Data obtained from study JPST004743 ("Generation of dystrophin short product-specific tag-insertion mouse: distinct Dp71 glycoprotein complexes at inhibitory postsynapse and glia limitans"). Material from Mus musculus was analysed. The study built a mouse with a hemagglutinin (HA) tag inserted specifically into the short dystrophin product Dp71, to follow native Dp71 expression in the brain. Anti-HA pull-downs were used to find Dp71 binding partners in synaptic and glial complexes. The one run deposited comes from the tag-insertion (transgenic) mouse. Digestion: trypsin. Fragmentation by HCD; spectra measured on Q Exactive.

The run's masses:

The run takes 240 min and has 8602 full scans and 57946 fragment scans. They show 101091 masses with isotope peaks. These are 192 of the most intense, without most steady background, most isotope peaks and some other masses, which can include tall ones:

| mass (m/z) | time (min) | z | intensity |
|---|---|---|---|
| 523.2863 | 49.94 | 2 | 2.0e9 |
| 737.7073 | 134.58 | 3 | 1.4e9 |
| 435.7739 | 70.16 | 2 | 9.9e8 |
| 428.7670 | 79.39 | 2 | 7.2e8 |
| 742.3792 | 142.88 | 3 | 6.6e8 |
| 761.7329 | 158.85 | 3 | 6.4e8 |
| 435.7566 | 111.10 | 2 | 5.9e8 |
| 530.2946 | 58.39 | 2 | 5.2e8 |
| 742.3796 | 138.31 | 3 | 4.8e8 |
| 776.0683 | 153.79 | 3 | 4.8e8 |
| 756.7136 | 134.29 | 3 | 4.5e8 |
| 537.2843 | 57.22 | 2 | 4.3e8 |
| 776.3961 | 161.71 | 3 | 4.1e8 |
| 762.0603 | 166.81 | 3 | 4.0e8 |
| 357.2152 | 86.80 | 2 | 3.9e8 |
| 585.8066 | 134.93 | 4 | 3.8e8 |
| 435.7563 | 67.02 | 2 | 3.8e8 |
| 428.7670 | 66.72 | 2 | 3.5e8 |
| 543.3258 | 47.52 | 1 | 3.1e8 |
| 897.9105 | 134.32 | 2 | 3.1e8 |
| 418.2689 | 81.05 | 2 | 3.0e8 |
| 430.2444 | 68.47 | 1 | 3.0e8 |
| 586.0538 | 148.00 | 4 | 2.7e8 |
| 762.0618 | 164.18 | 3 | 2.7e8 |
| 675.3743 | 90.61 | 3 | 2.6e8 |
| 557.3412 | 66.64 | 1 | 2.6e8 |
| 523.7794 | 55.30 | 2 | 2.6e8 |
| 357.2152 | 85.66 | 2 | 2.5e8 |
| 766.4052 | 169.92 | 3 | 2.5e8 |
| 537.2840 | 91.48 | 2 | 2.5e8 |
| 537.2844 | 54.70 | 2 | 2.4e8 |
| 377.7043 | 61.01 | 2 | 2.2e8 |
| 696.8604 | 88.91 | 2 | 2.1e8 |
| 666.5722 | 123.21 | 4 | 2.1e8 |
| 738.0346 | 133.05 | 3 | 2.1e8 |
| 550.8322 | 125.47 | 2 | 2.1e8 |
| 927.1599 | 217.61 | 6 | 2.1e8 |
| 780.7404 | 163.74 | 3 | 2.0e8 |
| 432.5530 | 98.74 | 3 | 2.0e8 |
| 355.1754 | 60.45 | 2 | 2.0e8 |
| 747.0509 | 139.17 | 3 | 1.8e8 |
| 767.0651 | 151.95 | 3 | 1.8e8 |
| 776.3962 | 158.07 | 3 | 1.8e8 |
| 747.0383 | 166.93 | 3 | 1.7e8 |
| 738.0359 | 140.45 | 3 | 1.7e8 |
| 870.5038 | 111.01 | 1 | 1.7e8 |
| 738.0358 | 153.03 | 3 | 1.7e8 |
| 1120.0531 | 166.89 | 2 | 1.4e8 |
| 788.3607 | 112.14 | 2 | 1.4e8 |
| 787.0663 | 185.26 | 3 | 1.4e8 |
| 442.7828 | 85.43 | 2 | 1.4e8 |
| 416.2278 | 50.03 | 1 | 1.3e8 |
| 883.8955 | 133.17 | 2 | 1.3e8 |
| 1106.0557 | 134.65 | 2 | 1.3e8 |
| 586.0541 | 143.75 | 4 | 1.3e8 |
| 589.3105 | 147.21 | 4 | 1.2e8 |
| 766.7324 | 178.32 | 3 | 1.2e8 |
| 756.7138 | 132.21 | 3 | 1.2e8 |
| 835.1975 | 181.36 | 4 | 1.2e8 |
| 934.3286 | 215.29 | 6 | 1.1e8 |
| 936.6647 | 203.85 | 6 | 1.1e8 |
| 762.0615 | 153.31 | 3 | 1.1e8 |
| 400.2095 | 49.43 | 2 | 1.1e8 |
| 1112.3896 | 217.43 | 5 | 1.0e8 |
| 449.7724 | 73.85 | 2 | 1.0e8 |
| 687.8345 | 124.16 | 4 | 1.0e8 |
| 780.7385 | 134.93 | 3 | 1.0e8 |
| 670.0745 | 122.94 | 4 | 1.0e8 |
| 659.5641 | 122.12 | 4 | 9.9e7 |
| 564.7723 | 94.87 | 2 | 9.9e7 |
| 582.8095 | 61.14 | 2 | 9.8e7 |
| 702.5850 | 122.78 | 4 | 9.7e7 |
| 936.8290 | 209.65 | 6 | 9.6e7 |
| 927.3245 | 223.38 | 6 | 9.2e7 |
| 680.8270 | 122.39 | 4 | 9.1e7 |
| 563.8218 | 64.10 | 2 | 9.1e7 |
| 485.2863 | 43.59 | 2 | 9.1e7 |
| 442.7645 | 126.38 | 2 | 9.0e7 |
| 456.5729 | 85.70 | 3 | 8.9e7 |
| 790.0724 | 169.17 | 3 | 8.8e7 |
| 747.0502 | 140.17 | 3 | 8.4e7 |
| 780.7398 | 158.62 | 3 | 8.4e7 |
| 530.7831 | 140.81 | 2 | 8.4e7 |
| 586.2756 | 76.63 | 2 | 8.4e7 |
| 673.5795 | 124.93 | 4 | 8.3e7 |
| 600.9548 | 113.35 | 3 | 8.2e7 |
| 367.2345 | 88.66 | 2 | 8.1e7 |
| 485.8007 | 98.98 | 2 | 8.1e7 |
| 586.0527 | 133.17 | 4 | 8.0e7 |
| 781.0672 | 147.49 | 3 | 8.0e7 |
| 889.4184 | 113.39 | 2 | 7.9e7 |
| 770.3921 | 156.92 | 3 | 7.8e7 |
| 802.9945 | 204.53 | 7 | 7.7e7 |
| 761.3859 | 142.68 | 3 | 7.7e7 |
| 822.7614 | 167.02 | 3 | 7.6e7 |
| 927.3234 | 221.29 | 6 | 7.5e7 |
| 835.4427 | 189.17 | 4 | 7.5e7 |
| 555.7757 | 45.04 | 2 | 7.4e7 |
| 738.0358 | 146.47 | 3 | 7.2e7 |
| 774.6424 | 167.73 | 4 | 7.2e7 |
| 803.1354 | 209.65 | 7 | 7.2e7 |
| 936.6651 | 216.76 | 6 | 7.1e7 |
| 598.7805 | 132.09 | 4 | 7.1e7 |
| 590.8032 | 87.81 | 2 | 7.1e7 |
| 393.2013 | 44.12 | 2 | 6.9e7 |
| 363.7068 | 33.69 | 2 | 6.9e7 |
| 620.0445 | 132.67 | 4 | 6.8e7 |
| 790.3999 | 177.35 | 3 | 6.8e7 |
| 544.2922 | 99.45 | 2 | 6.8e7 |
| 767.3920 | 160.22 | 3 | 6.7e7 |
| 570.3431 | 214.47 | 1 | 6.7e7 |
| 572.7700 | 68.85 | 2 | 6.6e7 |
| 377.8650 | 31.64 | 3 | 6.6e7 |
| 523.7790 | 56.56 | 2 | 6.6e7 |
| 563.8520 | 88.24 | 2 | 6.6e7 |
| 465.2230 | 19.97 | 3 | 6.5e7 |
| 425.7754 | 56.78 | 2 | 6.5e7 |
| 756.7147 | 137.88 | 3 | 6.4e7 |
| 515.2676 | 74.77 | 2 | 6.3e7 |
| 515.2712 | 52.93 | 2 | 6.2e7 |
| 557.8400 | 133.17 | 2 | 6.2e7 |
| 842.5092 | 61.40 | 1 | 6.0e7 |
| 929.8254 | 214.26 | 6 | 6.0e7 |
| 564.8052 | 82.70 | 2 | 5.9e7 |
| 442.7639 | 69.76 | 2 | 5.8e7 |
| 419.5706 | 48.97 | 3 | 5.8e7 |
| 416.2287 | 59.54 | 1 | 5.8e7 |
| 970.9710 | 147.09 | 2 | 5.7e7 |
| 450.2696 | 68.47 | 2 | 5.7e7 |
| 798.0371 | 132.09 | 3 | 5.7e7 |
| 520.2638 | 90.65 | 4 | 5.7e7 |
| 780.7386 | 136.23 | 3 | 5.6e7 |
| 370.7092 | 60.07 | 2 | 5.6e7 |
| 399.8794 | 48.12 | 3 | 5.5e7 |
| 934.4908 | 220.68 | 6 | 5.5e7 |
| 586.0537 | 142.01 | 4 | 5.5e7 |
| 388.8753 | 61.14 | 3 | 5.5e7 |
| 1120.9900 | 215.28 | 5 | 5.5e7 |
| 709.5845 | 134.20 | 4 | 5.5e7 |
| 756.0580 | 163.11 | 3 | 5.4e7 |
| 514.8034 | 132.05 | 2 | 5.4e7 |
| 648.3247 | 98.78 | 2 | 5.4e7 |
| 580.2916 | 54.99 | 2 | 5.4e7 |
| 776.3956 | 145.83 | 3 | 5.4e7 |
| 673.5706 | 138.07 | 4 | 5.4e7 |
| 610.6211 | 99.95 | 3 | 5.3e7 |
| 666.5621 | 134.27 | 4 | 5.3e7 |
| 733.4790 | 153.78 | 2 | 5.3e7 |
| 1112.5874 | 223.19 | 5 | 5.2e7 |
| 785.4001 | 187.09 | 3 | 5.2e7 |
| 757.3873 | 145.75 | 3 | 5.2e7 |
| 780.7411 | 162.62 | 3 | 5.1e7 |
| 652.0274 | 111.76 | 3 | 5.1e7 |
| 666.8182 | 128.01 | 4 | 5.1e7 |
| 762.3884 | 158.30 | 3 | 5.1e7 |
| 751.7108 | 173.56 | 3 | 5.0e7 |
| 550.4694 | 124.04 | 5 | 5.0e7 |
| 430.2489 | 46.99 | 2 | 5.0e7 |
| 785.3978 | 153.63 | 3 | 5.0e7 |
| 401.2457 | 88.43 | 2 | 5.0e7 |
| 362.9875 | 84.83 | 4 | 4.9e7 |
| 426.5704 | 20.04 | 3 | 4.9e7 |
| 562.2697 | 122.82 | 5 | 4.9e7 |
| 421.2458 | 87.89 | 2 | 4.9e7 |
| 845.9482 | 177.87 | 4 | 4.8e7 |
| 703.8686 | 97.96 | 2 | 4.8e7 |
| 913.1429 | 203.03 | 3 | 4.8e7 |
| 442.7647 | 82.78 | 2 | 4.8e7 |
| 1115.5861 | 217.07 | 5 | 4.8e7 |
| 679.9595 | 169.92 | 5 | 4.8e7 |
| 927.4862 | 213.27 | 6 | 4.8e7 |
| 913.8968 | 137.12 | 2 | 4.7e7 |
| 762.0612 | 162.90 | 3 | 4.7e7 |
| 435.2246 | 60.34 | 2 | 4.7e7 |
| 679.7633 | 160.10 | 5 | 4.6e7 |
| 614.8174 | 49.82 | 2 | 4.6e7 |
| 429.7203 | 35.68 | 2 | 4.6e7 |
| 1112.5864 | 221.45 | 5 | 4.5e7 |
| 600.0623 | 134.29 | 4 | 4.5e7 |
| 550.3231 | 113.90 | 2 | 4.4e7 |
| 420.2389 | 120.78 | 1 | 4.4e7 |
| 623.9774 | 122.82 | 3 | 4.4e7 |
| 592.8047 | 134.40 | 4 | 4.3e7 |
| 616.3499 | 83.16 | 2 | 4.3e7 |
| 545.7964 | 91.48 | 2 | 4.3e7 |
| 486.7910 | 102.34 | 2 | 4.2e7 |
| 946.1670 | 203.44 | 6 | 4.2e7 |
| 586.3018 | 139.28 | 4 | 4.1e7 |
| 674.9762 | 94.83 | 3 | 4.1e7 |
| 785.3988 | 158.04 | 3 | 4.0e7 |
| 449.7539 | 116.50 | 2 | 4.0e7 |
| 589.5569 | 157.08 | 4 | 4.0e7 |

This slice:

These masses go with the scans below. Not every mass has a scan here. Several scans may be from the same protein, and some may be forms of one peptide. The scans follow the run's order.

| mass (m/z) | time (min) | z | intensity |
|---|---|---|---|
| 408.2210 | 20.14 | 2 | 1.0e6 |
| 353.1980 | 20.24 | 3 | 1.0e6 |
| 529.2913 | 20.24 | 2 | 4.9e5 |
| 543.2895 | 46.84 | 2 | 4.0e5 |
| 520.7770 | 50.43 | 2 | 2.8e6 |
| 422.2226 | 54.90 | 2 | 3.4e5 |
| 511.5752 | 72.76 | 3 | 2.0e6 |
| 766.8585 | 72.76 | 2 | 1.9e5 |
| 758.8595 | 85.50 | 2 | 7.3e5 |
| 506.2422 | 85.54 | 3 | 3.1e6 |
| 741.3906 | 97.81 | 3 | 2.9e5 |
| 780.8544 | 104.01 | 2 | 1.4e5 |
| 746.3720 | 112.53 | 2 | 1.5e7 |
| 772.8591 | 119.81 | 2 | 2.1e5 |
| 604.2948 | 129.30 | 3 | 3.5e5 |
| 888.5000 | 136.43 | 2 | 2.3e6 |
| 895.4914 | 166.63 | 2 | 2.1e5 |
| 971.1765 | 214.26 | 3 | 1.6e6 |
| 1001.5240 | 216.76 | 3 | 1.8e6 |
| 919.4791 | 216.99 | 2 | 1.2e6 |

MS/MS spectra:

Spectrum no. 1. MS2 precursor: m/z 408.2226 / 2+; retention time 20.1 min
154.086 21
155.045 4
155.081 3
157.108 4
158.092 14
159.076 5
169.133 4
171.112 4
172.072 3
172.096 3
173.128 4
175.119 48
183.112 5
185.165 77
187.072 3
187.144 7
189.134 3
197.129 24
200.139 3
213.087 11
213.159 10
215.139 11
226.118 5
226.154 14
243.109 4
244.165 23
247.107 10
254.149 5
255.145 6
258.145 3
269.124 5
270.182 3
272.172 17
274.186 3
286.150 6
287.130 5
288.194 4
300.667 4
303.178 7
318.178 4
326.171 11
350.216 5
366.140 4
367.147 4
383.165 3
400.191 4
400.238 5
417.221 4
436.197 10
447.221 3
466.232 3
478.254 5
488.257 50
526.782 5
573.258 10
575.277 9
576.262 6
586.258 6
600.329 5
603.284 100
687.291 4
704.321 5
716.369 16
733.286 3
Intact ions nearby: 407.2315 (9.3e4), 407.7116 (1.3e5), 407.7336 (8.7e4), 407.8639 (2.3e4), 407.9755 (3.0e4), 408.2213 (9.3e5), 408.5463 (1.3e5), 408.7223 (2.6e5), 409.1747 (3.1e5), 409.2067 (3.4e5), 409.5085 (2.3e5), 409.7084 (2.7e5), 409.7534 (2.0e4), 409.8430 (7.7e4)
Leading candidate: VIDANQR
Estimated probability: 99%
Ion assignments:
y(1)-H2O 157.108
y(1)-NH3 158.092
internal-DA-CO 159.076
y(1) 175.119
a(2) 185.165
internal-DA 187.072
b(2) 213.159
internal-NQ 243.109
y(2)-NH3 286.150
y(2) 303.178
y(3)-NH3 400.191
y(3) 417.221
y(4) 488.257
y(5)-NH3 586.258
y(5) 603.284
y(6) 716.369

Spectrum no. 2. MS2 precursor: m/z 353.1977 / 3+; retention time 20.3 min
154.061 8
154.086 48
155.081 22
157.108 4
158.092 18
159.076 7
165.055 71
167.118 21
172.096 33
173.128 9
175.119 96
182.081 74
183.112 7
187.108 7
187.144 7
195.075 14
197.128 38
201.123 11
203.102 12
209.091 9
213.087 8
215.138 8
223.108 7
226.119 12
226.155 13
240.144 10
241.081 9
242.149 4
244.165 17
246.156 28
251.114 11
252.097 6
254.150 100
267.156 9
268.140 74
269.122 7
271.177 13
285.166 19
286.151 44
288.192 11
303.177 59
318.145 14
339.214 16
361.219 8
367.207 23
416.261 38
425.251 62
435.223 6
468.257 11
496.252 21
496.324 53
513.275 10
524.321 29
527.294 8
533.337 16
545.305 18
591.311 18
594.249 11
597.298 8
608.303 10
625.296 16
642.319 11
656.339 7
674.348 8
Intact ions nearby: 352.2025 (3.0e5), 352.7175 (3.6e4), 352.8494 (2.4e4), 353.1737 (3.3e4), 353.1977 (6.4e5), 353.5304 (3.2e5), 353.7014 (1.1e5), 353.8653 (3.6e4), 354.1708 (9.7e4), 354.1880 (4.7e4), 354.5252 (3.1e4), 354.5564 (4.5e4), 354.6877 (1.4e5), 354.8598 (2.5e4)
Leading candidate: QRVEELQR
Estimated probability: 99%
Ion assignments:
y(1)-H2O 157.108
y(1)-NH3 158.092
y(1) 175.119
b(2)-H2O 267.156
b(2)-NH3 268.140
b(2) 285.166
y(2)-NH3 286.151
y(2) 303.177
b(3)-NH3 367.207
y(3) 416.261
b(4)-NH3 496.252
b(4) 513.275
y(4)-H2O 527.294
y(4) 545.305
b(5)-NH3 625.296
b(5) 642.319
y(5)-H2O 656.339
y(5) 674.348

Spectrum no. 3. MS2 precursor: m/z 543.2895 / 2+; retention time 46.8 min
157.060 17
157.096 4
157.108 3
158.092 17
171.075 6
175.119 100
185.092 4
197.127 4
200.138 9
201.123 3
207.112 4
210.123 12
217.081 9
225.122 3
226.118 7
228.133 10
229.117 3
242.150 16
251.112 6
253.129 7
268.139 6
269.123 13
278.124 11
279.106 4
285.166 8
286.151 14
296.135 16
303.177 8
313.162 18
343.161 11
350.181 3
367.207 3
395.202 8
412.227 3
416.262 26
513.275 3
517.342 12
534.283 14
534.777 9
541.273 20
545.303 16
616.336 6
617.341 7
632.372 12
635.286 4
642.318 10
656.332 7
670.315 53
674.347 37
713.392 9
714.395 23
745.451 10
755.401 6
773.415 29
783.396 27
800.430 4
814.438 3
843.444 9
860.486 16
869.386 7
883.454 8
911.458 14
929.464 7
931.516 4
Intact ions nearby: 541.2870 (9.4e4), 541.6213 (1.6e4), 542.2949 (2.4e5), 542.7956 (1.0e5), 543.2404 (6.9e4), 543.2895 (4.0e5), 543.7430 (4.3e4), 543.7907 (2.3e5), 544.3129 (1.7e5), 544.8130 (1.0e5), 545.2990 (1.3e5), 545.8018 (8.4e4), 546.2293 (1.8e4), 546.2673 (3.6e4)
Compared with scan 2, this peptide measures about 27.99 Da heavier. Shared peaks include that scan's y(1), y(2), y(3), y(4) and y(5). Shifted by that mass: scan 2's b(2) to 313.162, b(4) to 541.273, b(5) to 670.315.
Leading candidate: [+27.9949]-QRVEELQR
Estimated probability: 90%
Ion assignments:
b(1) 157.060
y(1)-H2O 157.108
y(1)-NH3 158.092
y(1) 175.119
internal-VE-CO 201.123
internal-VE 229.117
internal-LQ 242.150
a(2) 285.166
y(2)-NH3 286.151
b(2)-NH3 296.135
y(2) 303.177
b(2) 313.162
b(3)-NH3 395.202
b(3) 412.227
y(3) 416.262
a(4) 513.275
parent-H2O 2+ 534.283
parent-NH3 2+ 534.777
b(4) 541.273
y(4) 545.303
a(5) 642.318
y(5)-H2O 656.332
b(5) 670.315
y(5) 674.347
y(6)-H2O 755.401
y(6) 773.415
b(6) 783.396
b(7) 911.458

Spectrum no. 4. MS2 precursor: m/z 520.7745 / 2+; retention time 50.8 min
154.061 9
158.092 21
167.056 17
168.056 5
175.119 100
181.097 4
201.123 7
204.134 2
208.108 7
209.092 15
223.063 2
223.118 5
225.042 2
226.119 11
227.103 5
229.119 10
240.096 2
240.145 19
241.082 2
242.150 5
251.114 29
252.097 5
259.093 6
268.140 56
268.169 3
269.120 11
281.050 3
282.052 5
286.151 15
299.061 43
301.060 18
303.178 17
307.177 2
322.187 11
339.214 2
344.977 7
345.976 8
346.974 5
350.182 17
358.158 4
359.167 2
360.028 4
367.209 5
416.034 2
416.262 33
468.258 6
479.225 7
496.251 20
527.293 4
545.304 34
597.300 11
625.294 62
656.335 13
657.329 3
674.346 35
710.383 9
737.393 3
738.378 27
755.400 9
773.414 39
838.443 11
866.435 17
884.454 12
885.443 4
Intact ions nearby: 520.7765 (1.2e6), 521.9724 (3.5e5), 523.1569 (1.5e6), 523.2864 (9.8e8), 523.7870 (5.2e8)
Compared with scan 2, the neutral mass is about 17.04 Da lighter. Recurring here: scan 2's y(1), y(2), y(3), y(4) and y(5). Moved by the same mass: scan 2's b(4) to 496.251, b(5) to 625.294.
Leading candidate: [-17.0265]-QRVEELQR
Estimated probability: 90%
Ion assignments:
y(1)-NH3 158.092
y(1) 175.119
internal-VE-CO 201.123
internal-VE 229.119
a(2) 240.145
internal-EE-H2O 241.082
internal-LQ 242.150
b(2)-NH3 251.114
internal-EE 259.093
b(2) 268.140
y(2)-NH3 286.151
y(2) 303.178
a(3) 339.214
b(3)-NH3 350.182
internal-VEE 358.158
b(3) 367.209
y(3) 416.262
a(4) 468.258
b(4)-NH3 479.225
b(4) 496.251
y(4)-H2O 527.293
y(4) 545.304
a(5) 597.300
b(5) 625.294
y(5)-H2O 656.335
y(5) 674.346
a(6) 710.383
b(6) 738.378
y(6)-H2O 755.400
y(6) 773.414
a(7) 838.443
b(7) 866.435

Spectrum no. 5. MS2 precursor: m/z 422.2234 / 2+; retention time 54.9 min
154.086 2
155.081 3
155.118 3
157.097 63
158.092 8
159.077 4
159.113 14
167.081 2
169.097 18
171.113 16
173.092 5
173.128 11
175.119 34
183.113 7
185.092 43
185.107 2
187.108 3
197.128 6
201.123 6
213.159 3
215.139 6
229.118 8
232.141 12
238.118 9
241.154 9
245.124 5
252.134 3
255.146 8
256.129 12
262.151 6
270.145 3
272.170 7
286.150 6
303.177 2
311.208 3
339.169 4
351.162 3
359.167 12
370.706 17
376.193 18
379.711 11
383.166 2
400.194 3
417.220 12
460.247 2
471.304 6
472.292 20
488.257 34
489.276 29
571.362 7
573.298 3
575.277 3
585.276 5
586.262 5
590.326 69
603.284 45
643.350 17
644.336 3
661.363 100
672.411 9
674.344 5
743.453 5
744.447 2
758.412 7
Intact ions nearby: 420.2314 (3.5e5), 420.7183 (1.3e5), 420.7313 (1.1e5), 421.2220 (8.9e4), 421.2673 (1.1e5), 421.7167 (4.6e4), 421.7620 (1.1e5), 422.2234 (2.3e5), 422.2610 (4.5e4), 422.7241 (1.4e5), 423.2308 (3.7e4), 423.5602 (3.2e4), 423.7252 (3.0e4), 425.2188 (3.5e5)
Relative to scan 1, the neutral mass is about 28.00 Da heavier. The peaks in common include that scan's y(1), y(2), y(3), y(4) and y(5). Moved by the same mass: that scan's b(2) to 241.154.
Leading candidate: [+27.9949]-VIDANQR
Estimated probability: 80%
Ion assignments:
y(1)-NH3 158.092
y(1) 175.119
a(2) 213.159
b(2) 241.154
y(2)-NH3 286.150
y(2) 303.177
y(3)-NH3 400.194
y(3) 417.220
y(4) 488.257
y(5)-H2O 585.276
y(5)-NH3 586.262
y(5) 603.284

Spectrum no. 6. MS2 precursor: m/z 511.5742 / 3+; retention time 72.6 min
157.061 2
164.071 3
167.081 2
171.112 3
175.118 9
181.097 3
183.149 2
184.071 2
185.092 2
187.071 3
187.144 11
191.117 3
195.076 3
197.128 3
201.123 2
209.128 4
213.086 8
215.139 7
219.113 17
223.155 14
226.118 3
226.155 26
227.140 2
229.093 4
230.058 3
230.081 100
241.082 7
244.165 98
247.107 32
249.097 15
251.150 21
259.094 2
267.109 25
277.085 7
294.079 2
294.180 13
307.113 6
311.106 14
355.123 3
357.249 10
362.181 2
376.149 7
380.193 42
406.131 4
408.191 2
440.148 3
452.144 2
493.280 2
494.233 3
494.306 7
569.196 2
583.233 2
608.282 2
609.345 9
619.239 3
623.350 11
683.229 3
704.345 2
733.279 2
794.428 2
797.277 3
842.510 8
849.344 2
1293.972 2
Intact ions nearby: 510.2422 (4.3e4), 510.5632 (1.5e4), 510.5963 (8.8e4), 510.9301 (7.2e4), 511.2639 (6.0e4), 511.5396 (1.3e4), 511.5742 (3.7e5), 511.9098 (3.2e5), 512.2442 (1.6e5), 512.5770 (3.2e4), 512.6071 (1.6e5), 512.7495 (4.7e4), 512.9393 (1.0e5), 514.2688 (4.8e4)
Leading candidate: YM[+15.9949]EENNLEHIPK
Estimated probability: 99%
Ion assignments:
y(2)-H2O 226.155
y(2)-NH3 227.140
y(2) 244.165
b(2)-CH4SO 247.107
b(2) 311.106
y(3) 357.249
internal-LEH-H2O 362.181
b(3)-CH4SO 376.149
internal-LEH 380.193
b(3) 440.148
internal-LEHI 493.280
internal-NLEH 494.233
y(4) 494.306
b(4) 569.196
b(5)-CH4SO 619.239
y(5) 623.350
b(5) 683.229
b(6)-CH4SO 733.279
b(6) 797.277

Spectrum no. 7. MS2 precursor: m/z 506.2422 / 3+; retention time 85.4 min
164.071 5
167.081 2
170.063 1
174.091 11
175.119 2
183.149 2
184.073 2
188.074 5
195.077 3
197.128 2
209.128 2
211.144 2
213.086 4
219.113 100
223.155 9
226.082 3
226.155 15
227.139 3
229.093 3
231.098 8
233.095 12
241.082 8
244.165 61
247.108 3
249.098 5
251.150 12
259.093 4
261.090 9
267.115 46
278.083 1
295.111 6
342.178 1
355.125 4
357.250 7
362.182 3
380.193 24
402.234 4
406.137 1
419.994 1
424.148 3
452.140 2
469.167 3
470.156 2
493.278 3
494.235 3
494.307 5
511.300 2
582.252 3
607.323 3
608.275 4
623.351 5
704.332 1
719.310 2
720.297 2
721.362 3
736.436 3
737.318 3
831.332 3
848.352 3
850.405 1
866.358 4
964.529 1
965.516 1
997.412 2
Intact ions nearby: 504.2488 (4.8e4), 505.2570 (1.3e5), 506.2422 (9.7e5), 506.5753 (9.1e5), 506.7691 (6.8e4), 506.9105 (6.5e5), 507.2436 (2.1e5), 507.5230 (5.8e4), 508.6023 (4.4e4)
Compared with scan 6, the neutral mass is about 16.00 Da lighter. The peaks in common include scan 6's y(2), y(3), y(4) and y(5). Moved by the same mass: scan 6's b(2) to 295.111, b(3) to 424.148.
Leading candidate: YMEENNLEHIPK
Estimated probability: 99%
Ion assignments:
y(2)-H2O 226.155
y(2)-NH3 227.139
y(2) 244.165
a(2) 267.115
b(2) 295.111
internal-NNL 342.178
y(3) 357.250
internal-LEH-H2O 362.182
internal-LEH 380.193
b(3) 424.148
internal-LEHI 493.278
internal-NLEH 494.235
y(4) 494.307
y(5) 623.351
y(6) 736.436
y(8) 964.529

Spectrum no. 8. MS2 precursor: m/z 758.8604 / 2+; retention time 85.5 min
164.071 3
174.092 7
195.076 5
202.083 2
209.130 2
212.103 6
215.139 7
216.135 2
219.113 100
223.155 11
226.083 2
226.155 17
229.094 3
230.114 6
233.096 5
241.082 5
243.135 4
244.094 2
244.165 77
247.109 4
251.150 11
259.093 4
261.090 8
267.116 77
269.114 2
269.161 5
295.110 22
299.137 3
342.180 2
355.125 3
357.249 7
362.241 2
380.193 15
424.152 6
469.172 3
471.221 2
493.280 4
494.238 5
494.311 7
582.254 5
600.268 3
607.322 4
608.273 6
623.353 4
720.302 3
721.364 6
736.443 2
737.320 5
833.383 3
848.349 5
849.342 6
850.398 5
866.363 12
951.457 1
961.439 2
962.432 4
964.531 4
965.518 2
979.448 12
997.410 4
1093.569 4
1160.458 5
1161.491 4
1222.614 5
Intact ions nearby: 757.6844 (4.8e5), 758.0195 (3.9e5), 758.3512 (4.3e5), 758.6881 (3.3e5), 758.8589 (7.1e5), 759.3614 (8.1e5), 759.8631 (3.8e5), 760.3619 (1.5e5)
Same neutral mass as scan 7, at another charge and at about the same time. Recurring here: that scan's b(2), b(3), y(2), y(3), y(4), y(5), y(6) and y(8).
Leading candidate: YMEENNLEHIPK
Estimated probability: 99%
Ion assignments:
y(2)-H2O 226.155
y(2) 244.165
a(2) 267.116
b(2) 295.110
internal-NNL 342.180
y(3) 357.249
internal-LEH 380.193
b(3) 424.152
internal-ENNL 471.221
internal-LEHI 493.280
internal-NLEH 494.238
y(4) 494.311
y(5) 623.353
y(6) 736.443
y(8) 964.531
y(9) 1093.569
b(9) 1160.458
y(10) 1222.614

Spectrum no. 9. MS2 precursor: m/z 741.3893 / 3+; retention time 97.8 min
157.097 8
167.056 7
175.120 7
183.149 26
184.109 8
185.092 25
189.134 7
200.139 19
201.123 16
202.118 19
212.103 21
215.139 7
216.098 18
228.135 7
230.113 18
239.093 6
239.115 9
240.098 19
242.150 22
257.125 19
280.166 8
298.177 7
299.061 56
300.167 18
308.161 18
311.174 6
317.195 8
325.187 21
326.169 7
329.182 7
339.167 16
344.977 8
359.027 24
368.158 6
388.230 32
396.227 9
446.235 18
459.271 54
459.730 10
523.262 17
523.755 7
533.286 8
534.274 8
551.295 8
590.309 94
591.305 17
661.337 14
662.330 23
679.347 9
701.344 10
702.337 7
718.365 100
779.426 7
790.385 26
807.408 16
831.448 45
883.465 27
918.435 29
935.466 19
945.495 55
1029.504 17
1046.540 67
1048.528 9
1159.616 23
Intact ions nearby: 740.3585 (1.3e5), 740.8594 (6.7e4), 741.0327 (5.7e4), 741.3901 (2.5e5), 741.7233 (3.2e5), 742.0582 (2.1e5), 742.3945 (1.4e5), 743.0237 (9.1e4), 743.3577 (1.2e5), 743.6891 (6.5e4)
Leading candidate: QTIAHQQQQLTNLQMAAQR[+14.0157]
Estimated probability: 90%
Ion assignments:
y(1) 189.134
internal-NL-CO 200.139
a(2) 202.118
b(2)-H2O 212.103
internal-TI 215.139
internal-TN 216.098
internal-NL 228.135
b(2) 230.113
internal-QL 242.150
internal-QQ 257.125
y(2)-NH3 300.167
y(2) 317.195
b(3)-H2O 325.187
b(3)-NH3 326.169
internal-LTN 329.182
y(3) 388.230
b(4)-H2O 396.227
y(4) 459.271
b(8)-NH3 2+ 459.730
b(9)-H2O 2+ 523.262
b(9)-NH3 2+ 523.755
b(5)-H2O 533.286
b(5)-NH3 534.274
b(5) 551.295
y(5) 590.309
b(6)-H2O 661.337
b(6)-NH3 662.330
b(6) 679.347
y(6)-NH3 701.344
y(6) 718.365
b(7)-NH3 790.385
b(7) 807.408
y(7) 831.448
b(8)-NH3 918.435
b(8) 935.466
y(8) 945.495
y(9)-NH3 1029.504
y(9) 1046.540
y(10) 1159.616

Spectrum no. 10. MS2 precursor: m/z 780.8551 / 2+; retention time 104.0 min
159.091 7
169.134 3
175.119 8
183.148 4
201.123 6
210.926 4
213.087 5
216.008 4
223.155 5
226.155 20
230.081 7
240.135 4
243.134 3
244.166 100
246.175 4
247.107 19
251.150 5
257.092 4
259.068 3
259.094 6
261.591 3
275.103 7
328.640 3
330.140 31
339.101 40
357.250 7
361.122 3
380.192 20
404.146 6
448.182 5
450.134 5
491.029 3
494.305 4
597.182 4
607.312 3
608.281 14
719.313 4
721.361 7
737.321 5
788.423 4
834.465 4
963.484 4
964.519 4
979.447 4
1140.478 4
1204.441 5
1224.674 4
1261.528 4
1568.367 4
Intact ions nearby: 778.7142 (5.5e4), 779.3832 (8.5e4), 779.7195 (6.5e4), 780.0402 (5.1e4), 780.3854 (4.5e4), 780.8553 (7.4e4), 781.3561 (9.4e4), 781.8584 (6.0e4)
Leading candidate: [+27.9949]-YM[+15.9949]EENNLEHIPK
Estimated probability: 40%
Ion assignments:
y(2)-H2O 226.155
y(2) 244.166
b(2)-CH4SO 275.103
b(2) 339.101
y(3) 357.250
internal-LEH 380.192
b(3)-CH4SO 404.146
b(3)-H2O 450.134
y(4) 494.305
b(4) 597.182
y(8) 964.519
b(9) 1204.441

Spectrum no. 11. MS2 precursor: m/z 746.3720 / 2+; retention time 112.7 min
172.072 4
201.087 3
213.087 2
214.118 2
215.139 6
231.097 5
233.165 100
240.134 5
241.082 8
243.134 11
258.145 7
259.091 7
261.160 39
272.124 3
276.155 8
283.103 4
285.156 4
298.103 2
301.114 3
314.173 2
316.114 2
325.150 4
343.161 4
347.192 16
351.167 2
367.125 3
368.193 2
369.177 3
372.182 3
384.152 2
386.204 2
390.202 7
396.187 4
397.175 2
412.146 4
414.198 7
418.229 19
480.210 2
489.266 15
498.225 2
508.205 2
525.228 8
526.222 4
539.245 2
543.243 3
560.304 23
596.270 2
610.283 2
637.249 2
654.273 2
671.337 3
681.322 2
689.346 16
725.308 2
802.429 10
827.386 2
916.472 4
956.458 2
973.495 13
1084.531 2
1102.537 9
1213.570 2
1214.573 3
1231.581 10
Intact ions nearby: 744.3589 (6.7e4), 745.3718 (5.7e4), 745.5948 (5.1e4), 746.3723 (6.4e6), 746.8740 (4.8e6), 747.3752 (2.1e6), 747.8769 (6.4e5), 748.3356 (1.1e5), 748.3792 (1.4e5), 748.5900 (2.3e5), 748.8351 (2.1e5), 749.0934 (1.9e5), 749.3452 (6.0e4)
Leading candidate: FLEEGNLEAAAAEK
Estimated probability: 99%
Ion assignments:
internal-GN 172.072
internal-EA 201.087
internal-AAA 214.118
internal-LE-CO 215.139
internal-EE-CO 231.097
a(2) 233.165
internal-EE-H2O 241.082
internal-LE 243.134
y(2)-H2O 258.145
internal-EE 259.091
b(2) 261.160
internal-EAA 272.124
y(2) 276.155
internal-EGN-H2O 283.103
internal-GNL 285.156
internal-EEG-H2O 298.103
internal-EGN 301.114
internal-LEA 314.173
internal-EEG 316.114
internal-EAAA 343.161
y(3) 347.192
b(3) 390.202
internal-EGNL 414.198
y(4) 418.229
y(5) 489.266
y(6) 560.304
y(7)-H2O 671.337
y(7) 689.346
y(8) 802.429
y(9) 916.472
y(10) 973.495
y(11)-H2O 1084.531
y(11) 1102.537
y(12)-H2O 1213.570
y(12)-H2O iso1 1214.573
y(12) 1231.581

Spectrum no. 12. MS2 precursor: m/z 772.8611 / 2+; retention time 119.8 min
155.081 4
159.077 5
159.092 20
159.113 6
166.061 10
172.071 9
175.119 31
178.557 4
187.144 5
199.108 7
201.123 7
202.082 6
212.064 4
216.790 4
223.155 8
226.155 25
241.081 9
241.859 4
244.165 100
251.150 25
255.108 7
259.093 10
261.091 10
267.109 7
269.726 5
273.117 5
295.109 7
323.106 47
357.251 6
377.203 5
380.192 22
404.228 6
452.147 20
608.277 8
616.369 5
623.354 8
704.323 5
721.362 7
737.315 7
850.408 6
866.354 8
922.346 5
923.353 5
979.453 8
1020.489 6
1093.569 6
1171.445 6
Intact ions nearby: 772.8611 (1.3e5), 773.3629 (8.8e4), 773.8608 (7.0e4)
Leading candidate: [+27.9949]-YMEENNLEHIPK
Estimated probability: 40%
Ion assignments:
y(2)-H2O 226.155
y(2) 244.165
a(2) 295.109
b(2) 323.106
y(3) 357.251
internal-LEH 380.192
b(3) 452.147
y(5) 623.354
b(7) 922.346
b(7) iso1 923.353
y(9) 1093.569
b(9)-NH3 1171.445

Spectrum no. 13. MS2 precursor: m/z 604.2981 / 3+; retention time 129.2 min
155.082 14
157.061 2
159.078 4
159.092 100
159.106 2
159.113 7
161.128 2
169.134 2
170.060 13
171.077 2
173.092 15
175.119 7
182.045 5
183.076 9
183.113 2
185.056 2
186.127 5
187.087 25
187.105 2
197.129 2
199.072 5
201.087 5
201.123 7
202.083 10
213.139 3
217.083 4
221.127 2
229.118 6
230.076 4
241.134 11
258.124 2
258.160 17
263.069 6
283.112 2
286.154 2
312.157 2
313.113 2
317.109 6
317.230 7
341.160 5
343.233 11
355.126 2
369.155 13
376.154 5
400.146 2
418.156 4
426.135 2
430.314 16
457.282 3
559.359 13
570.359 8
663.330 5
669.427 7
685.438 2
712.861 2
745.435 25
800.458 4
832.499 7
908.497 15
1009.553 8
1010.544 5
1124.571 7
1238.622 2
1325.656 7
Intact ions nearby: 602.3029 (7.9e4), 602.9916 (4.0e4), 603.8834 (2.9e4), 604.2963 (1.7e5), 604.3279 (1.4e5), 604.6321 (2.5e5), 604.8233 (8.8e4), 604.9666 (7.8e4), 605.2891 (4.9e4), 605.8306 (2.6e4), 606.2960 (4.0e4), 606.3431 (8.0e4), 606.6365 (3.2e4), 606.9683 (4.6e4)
Leading candidate: EAWVSNDTYWELR[+14.0157]K
Estimated probability: 80%
Alternatives: EAWVSNDTYWELRK[+14.0157] (10%)
The peaks do not settle the modification site.
Ion assignments, assuming the first:
immonium W 159.092
a(2) 173.092
b(2)-H2O 183.076
internal-DT-H2O 199.072
b(2) 201.087
internal-SN 202.083
internal-DT 217.083
internal-ND 230.076
internal-AW 258.124
internal-WV-CO 258.160
internal-WV 286.154
internal-SND 317.109
y(2) 317.230
b(3)-H2O 369.155
internal-SNDT 418.156
y(3) 430.314
y(4) 559.359
y(10) 2+ 663.330
y(11) 2+ 712.861
y(5) 745.435
y(6) 908.497
y(7) 1009.553
y(8) 1124.571
y(9) 1238.622
y(10) 1325.656

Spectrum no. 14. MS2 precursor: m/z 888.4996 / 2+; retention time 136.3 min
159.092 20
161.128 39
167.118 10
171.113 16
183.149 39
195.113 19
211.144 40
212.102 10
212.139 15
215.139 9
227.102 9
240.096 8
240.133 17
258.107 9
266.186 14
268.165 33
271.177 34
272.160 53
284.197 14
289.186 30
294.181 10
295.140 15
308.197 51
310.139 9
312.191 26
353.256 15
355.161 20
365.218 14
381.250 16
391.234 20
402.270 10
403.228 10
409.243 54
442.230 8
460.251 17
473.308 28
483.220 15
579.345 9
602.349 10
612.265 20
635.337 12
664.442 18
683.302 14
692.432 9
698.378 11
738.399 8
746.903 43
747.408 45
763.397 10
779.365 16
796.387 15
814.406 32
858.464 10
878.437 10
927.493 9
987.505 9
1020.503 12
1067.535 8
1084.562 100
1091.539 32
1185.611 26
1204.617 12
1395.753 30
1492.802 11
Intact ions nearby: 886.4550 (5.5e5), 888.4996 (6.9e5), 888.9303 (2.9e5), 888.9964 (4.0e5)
Leading candidate: none found

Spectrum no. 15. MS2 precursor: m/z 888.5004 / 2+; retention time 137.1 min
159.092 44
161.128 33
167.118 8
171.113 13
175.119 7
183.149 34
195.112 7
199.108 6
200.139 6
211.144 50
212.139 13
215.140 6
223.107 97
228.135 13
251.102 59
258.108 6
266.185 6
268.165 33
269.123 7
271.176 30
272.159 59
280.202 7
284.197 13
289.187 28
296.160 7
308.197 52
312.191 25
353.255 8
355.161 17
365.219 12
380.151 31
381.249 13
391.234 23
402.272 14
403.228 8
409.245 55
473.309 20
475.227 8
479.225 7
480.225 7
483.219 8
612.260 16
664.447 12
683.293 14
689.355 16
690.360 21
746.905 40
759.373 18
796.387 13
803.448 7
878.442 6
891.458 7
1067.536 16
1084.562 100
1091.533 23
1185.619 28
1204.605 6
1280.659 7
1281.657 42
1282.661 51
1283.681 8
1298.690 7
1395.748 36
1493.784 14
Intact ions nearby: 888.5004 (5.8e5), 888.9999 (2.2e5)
Leading candidate: no reliable match

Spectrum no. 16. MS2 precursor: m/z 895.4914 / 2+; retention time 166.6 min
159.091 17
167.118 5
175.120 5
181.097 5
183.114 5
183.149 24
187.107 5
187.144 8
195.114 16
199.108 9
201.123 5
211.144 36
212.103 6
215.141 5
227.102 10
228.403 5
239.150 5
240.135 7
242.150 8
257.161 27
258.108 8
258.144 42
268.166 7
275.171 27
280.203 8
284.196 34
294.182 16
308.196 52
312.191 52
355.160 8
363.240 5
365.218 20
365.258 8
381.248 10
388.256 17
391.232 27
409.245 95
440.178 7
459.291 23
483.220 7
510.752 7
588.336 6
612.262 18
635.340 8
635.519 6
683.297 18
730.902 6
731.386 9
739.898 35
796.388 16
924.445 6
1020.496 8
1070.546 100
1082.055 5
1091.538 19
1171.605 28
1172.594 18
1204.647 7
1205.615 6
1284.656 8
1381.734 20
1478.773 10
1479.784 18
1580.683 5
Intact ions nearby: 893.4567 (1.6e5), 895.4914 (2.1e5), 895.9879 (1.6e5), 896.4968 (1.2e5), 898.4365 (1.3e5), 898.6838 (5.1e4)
Leading candidate: [+27.9949]-LGLPPLTPEQQEALQK
Estimated probability: 85%
Ion assignments:
internal-PP-CO 167.118
b(2)-H2O 181.097
internal-LP-CO 183.149
internal-LT-CO 187.144
internal-PP 195.114
b(2) 199.108
internal-LP 211.144
internal-LT 215.141
internal-PE 227.102
internal-LQ 242.150
y(2)-H2O 257.161
internal-EQ 258.108
y(2)-NH3 258.144
internal-GLP 268.166
y(2) 275.171
a(3) 284.196
b(3)-H2O 294.182
internal-LPP 308.196
b(3) 312.191
internal-PEQ 355.160
internal-GLPP 365.218
a(4) 381.248
y(3) 388.256
b(4)-H2O 391.232
b(4) 409.245
y(4) 459.291
internal-PEQQ 483.220
y(5) 588.336
internal-PEQQE 612.262
internal-PPLTPE 635.340
internal-PEQQEA 683.297
y(13)-NH3 2+ 731.386
y(13) 2+ 739.898
y(9) 1070.546
y(10) 1171.605
y(12) 1381.734
y(13) 1478.773

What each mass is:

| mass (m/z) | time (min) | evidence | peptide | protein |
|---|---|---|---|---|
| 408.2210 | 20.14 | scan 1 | VIDANQR | Osbpl6 |
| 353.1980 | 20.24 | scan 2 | QRVEELQR | Osbpl6 |
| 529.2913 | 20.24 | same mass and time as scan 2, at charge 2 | QRVEELQR | Osbpl6 |
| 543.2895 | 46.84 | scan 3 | [+27.9949]-QRVEELQR | Osbpl6 |
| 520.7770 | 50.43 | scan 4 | [-17.0265]-QRVEELQR | Osbpl6 |
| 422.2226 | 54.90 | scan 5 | [+27.9949]-VIDANQR (uncertain) | Osbpl6, if the peptide is right |
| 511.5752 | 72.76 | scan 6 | YM[+15.9949]EENNLEHIPK | Osbpl6 |
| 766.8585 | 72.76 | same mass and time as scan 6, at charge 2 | YM[+15.9949]EENNLEHIPK | Osbpl6 |
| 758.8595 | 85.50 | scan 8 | YMEENNLEHIPK | Osbpl6 |
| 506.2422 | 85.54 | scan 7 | YMEENNLEHIPK | Osbpl6 |
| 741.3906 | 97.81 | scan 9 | QTIAHQQQQLTNLQMAAQR[+14.0157] | a variant or close relative of Puf60 |
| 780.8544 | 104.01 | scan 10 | [+27.9949]-YM[+15.9949]EENNLEHIPK (only a guess) | Osbpl6, if the peptide is right |
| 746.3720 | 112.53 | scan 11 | FLEEGNLEAAAAEK | Osbpl6 |
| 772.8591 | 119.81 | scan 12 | [+27.9949]-YMEENNLEHIPK (only a guess) | Osbpl6, if the peptide is right |
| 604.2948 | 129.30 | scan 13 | EAWVSNDTYWELR[+14.0157]K (site uncertain) | Osbpl6 |
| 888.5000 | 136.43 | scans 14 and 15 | unknown | - |
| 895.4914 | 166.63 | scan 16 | [+27.9949]-LGLPPLTPEQQEALQK | Puf60 |
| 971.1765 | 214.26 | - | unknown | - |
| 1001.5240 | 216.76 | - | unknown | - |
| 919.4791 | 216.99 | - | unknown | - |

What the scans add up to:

- Scans 1, 2, 3, 4, 6, 7, 8, 11 and 13: 5 peptides of Oxysterol-binding protein-related protein 6 (Osbpl6, Q8BXR9). These scans cover residues 884-905, 910-921 and 926-946 of its 959 residues. Scans 5, 10 and 12 may belong here too.
- Scans 9 and 16: 2 peptides of Poly(U)-binding-splicing factor PUF60 (Puf60, Q3UEB3) or of its close relatives.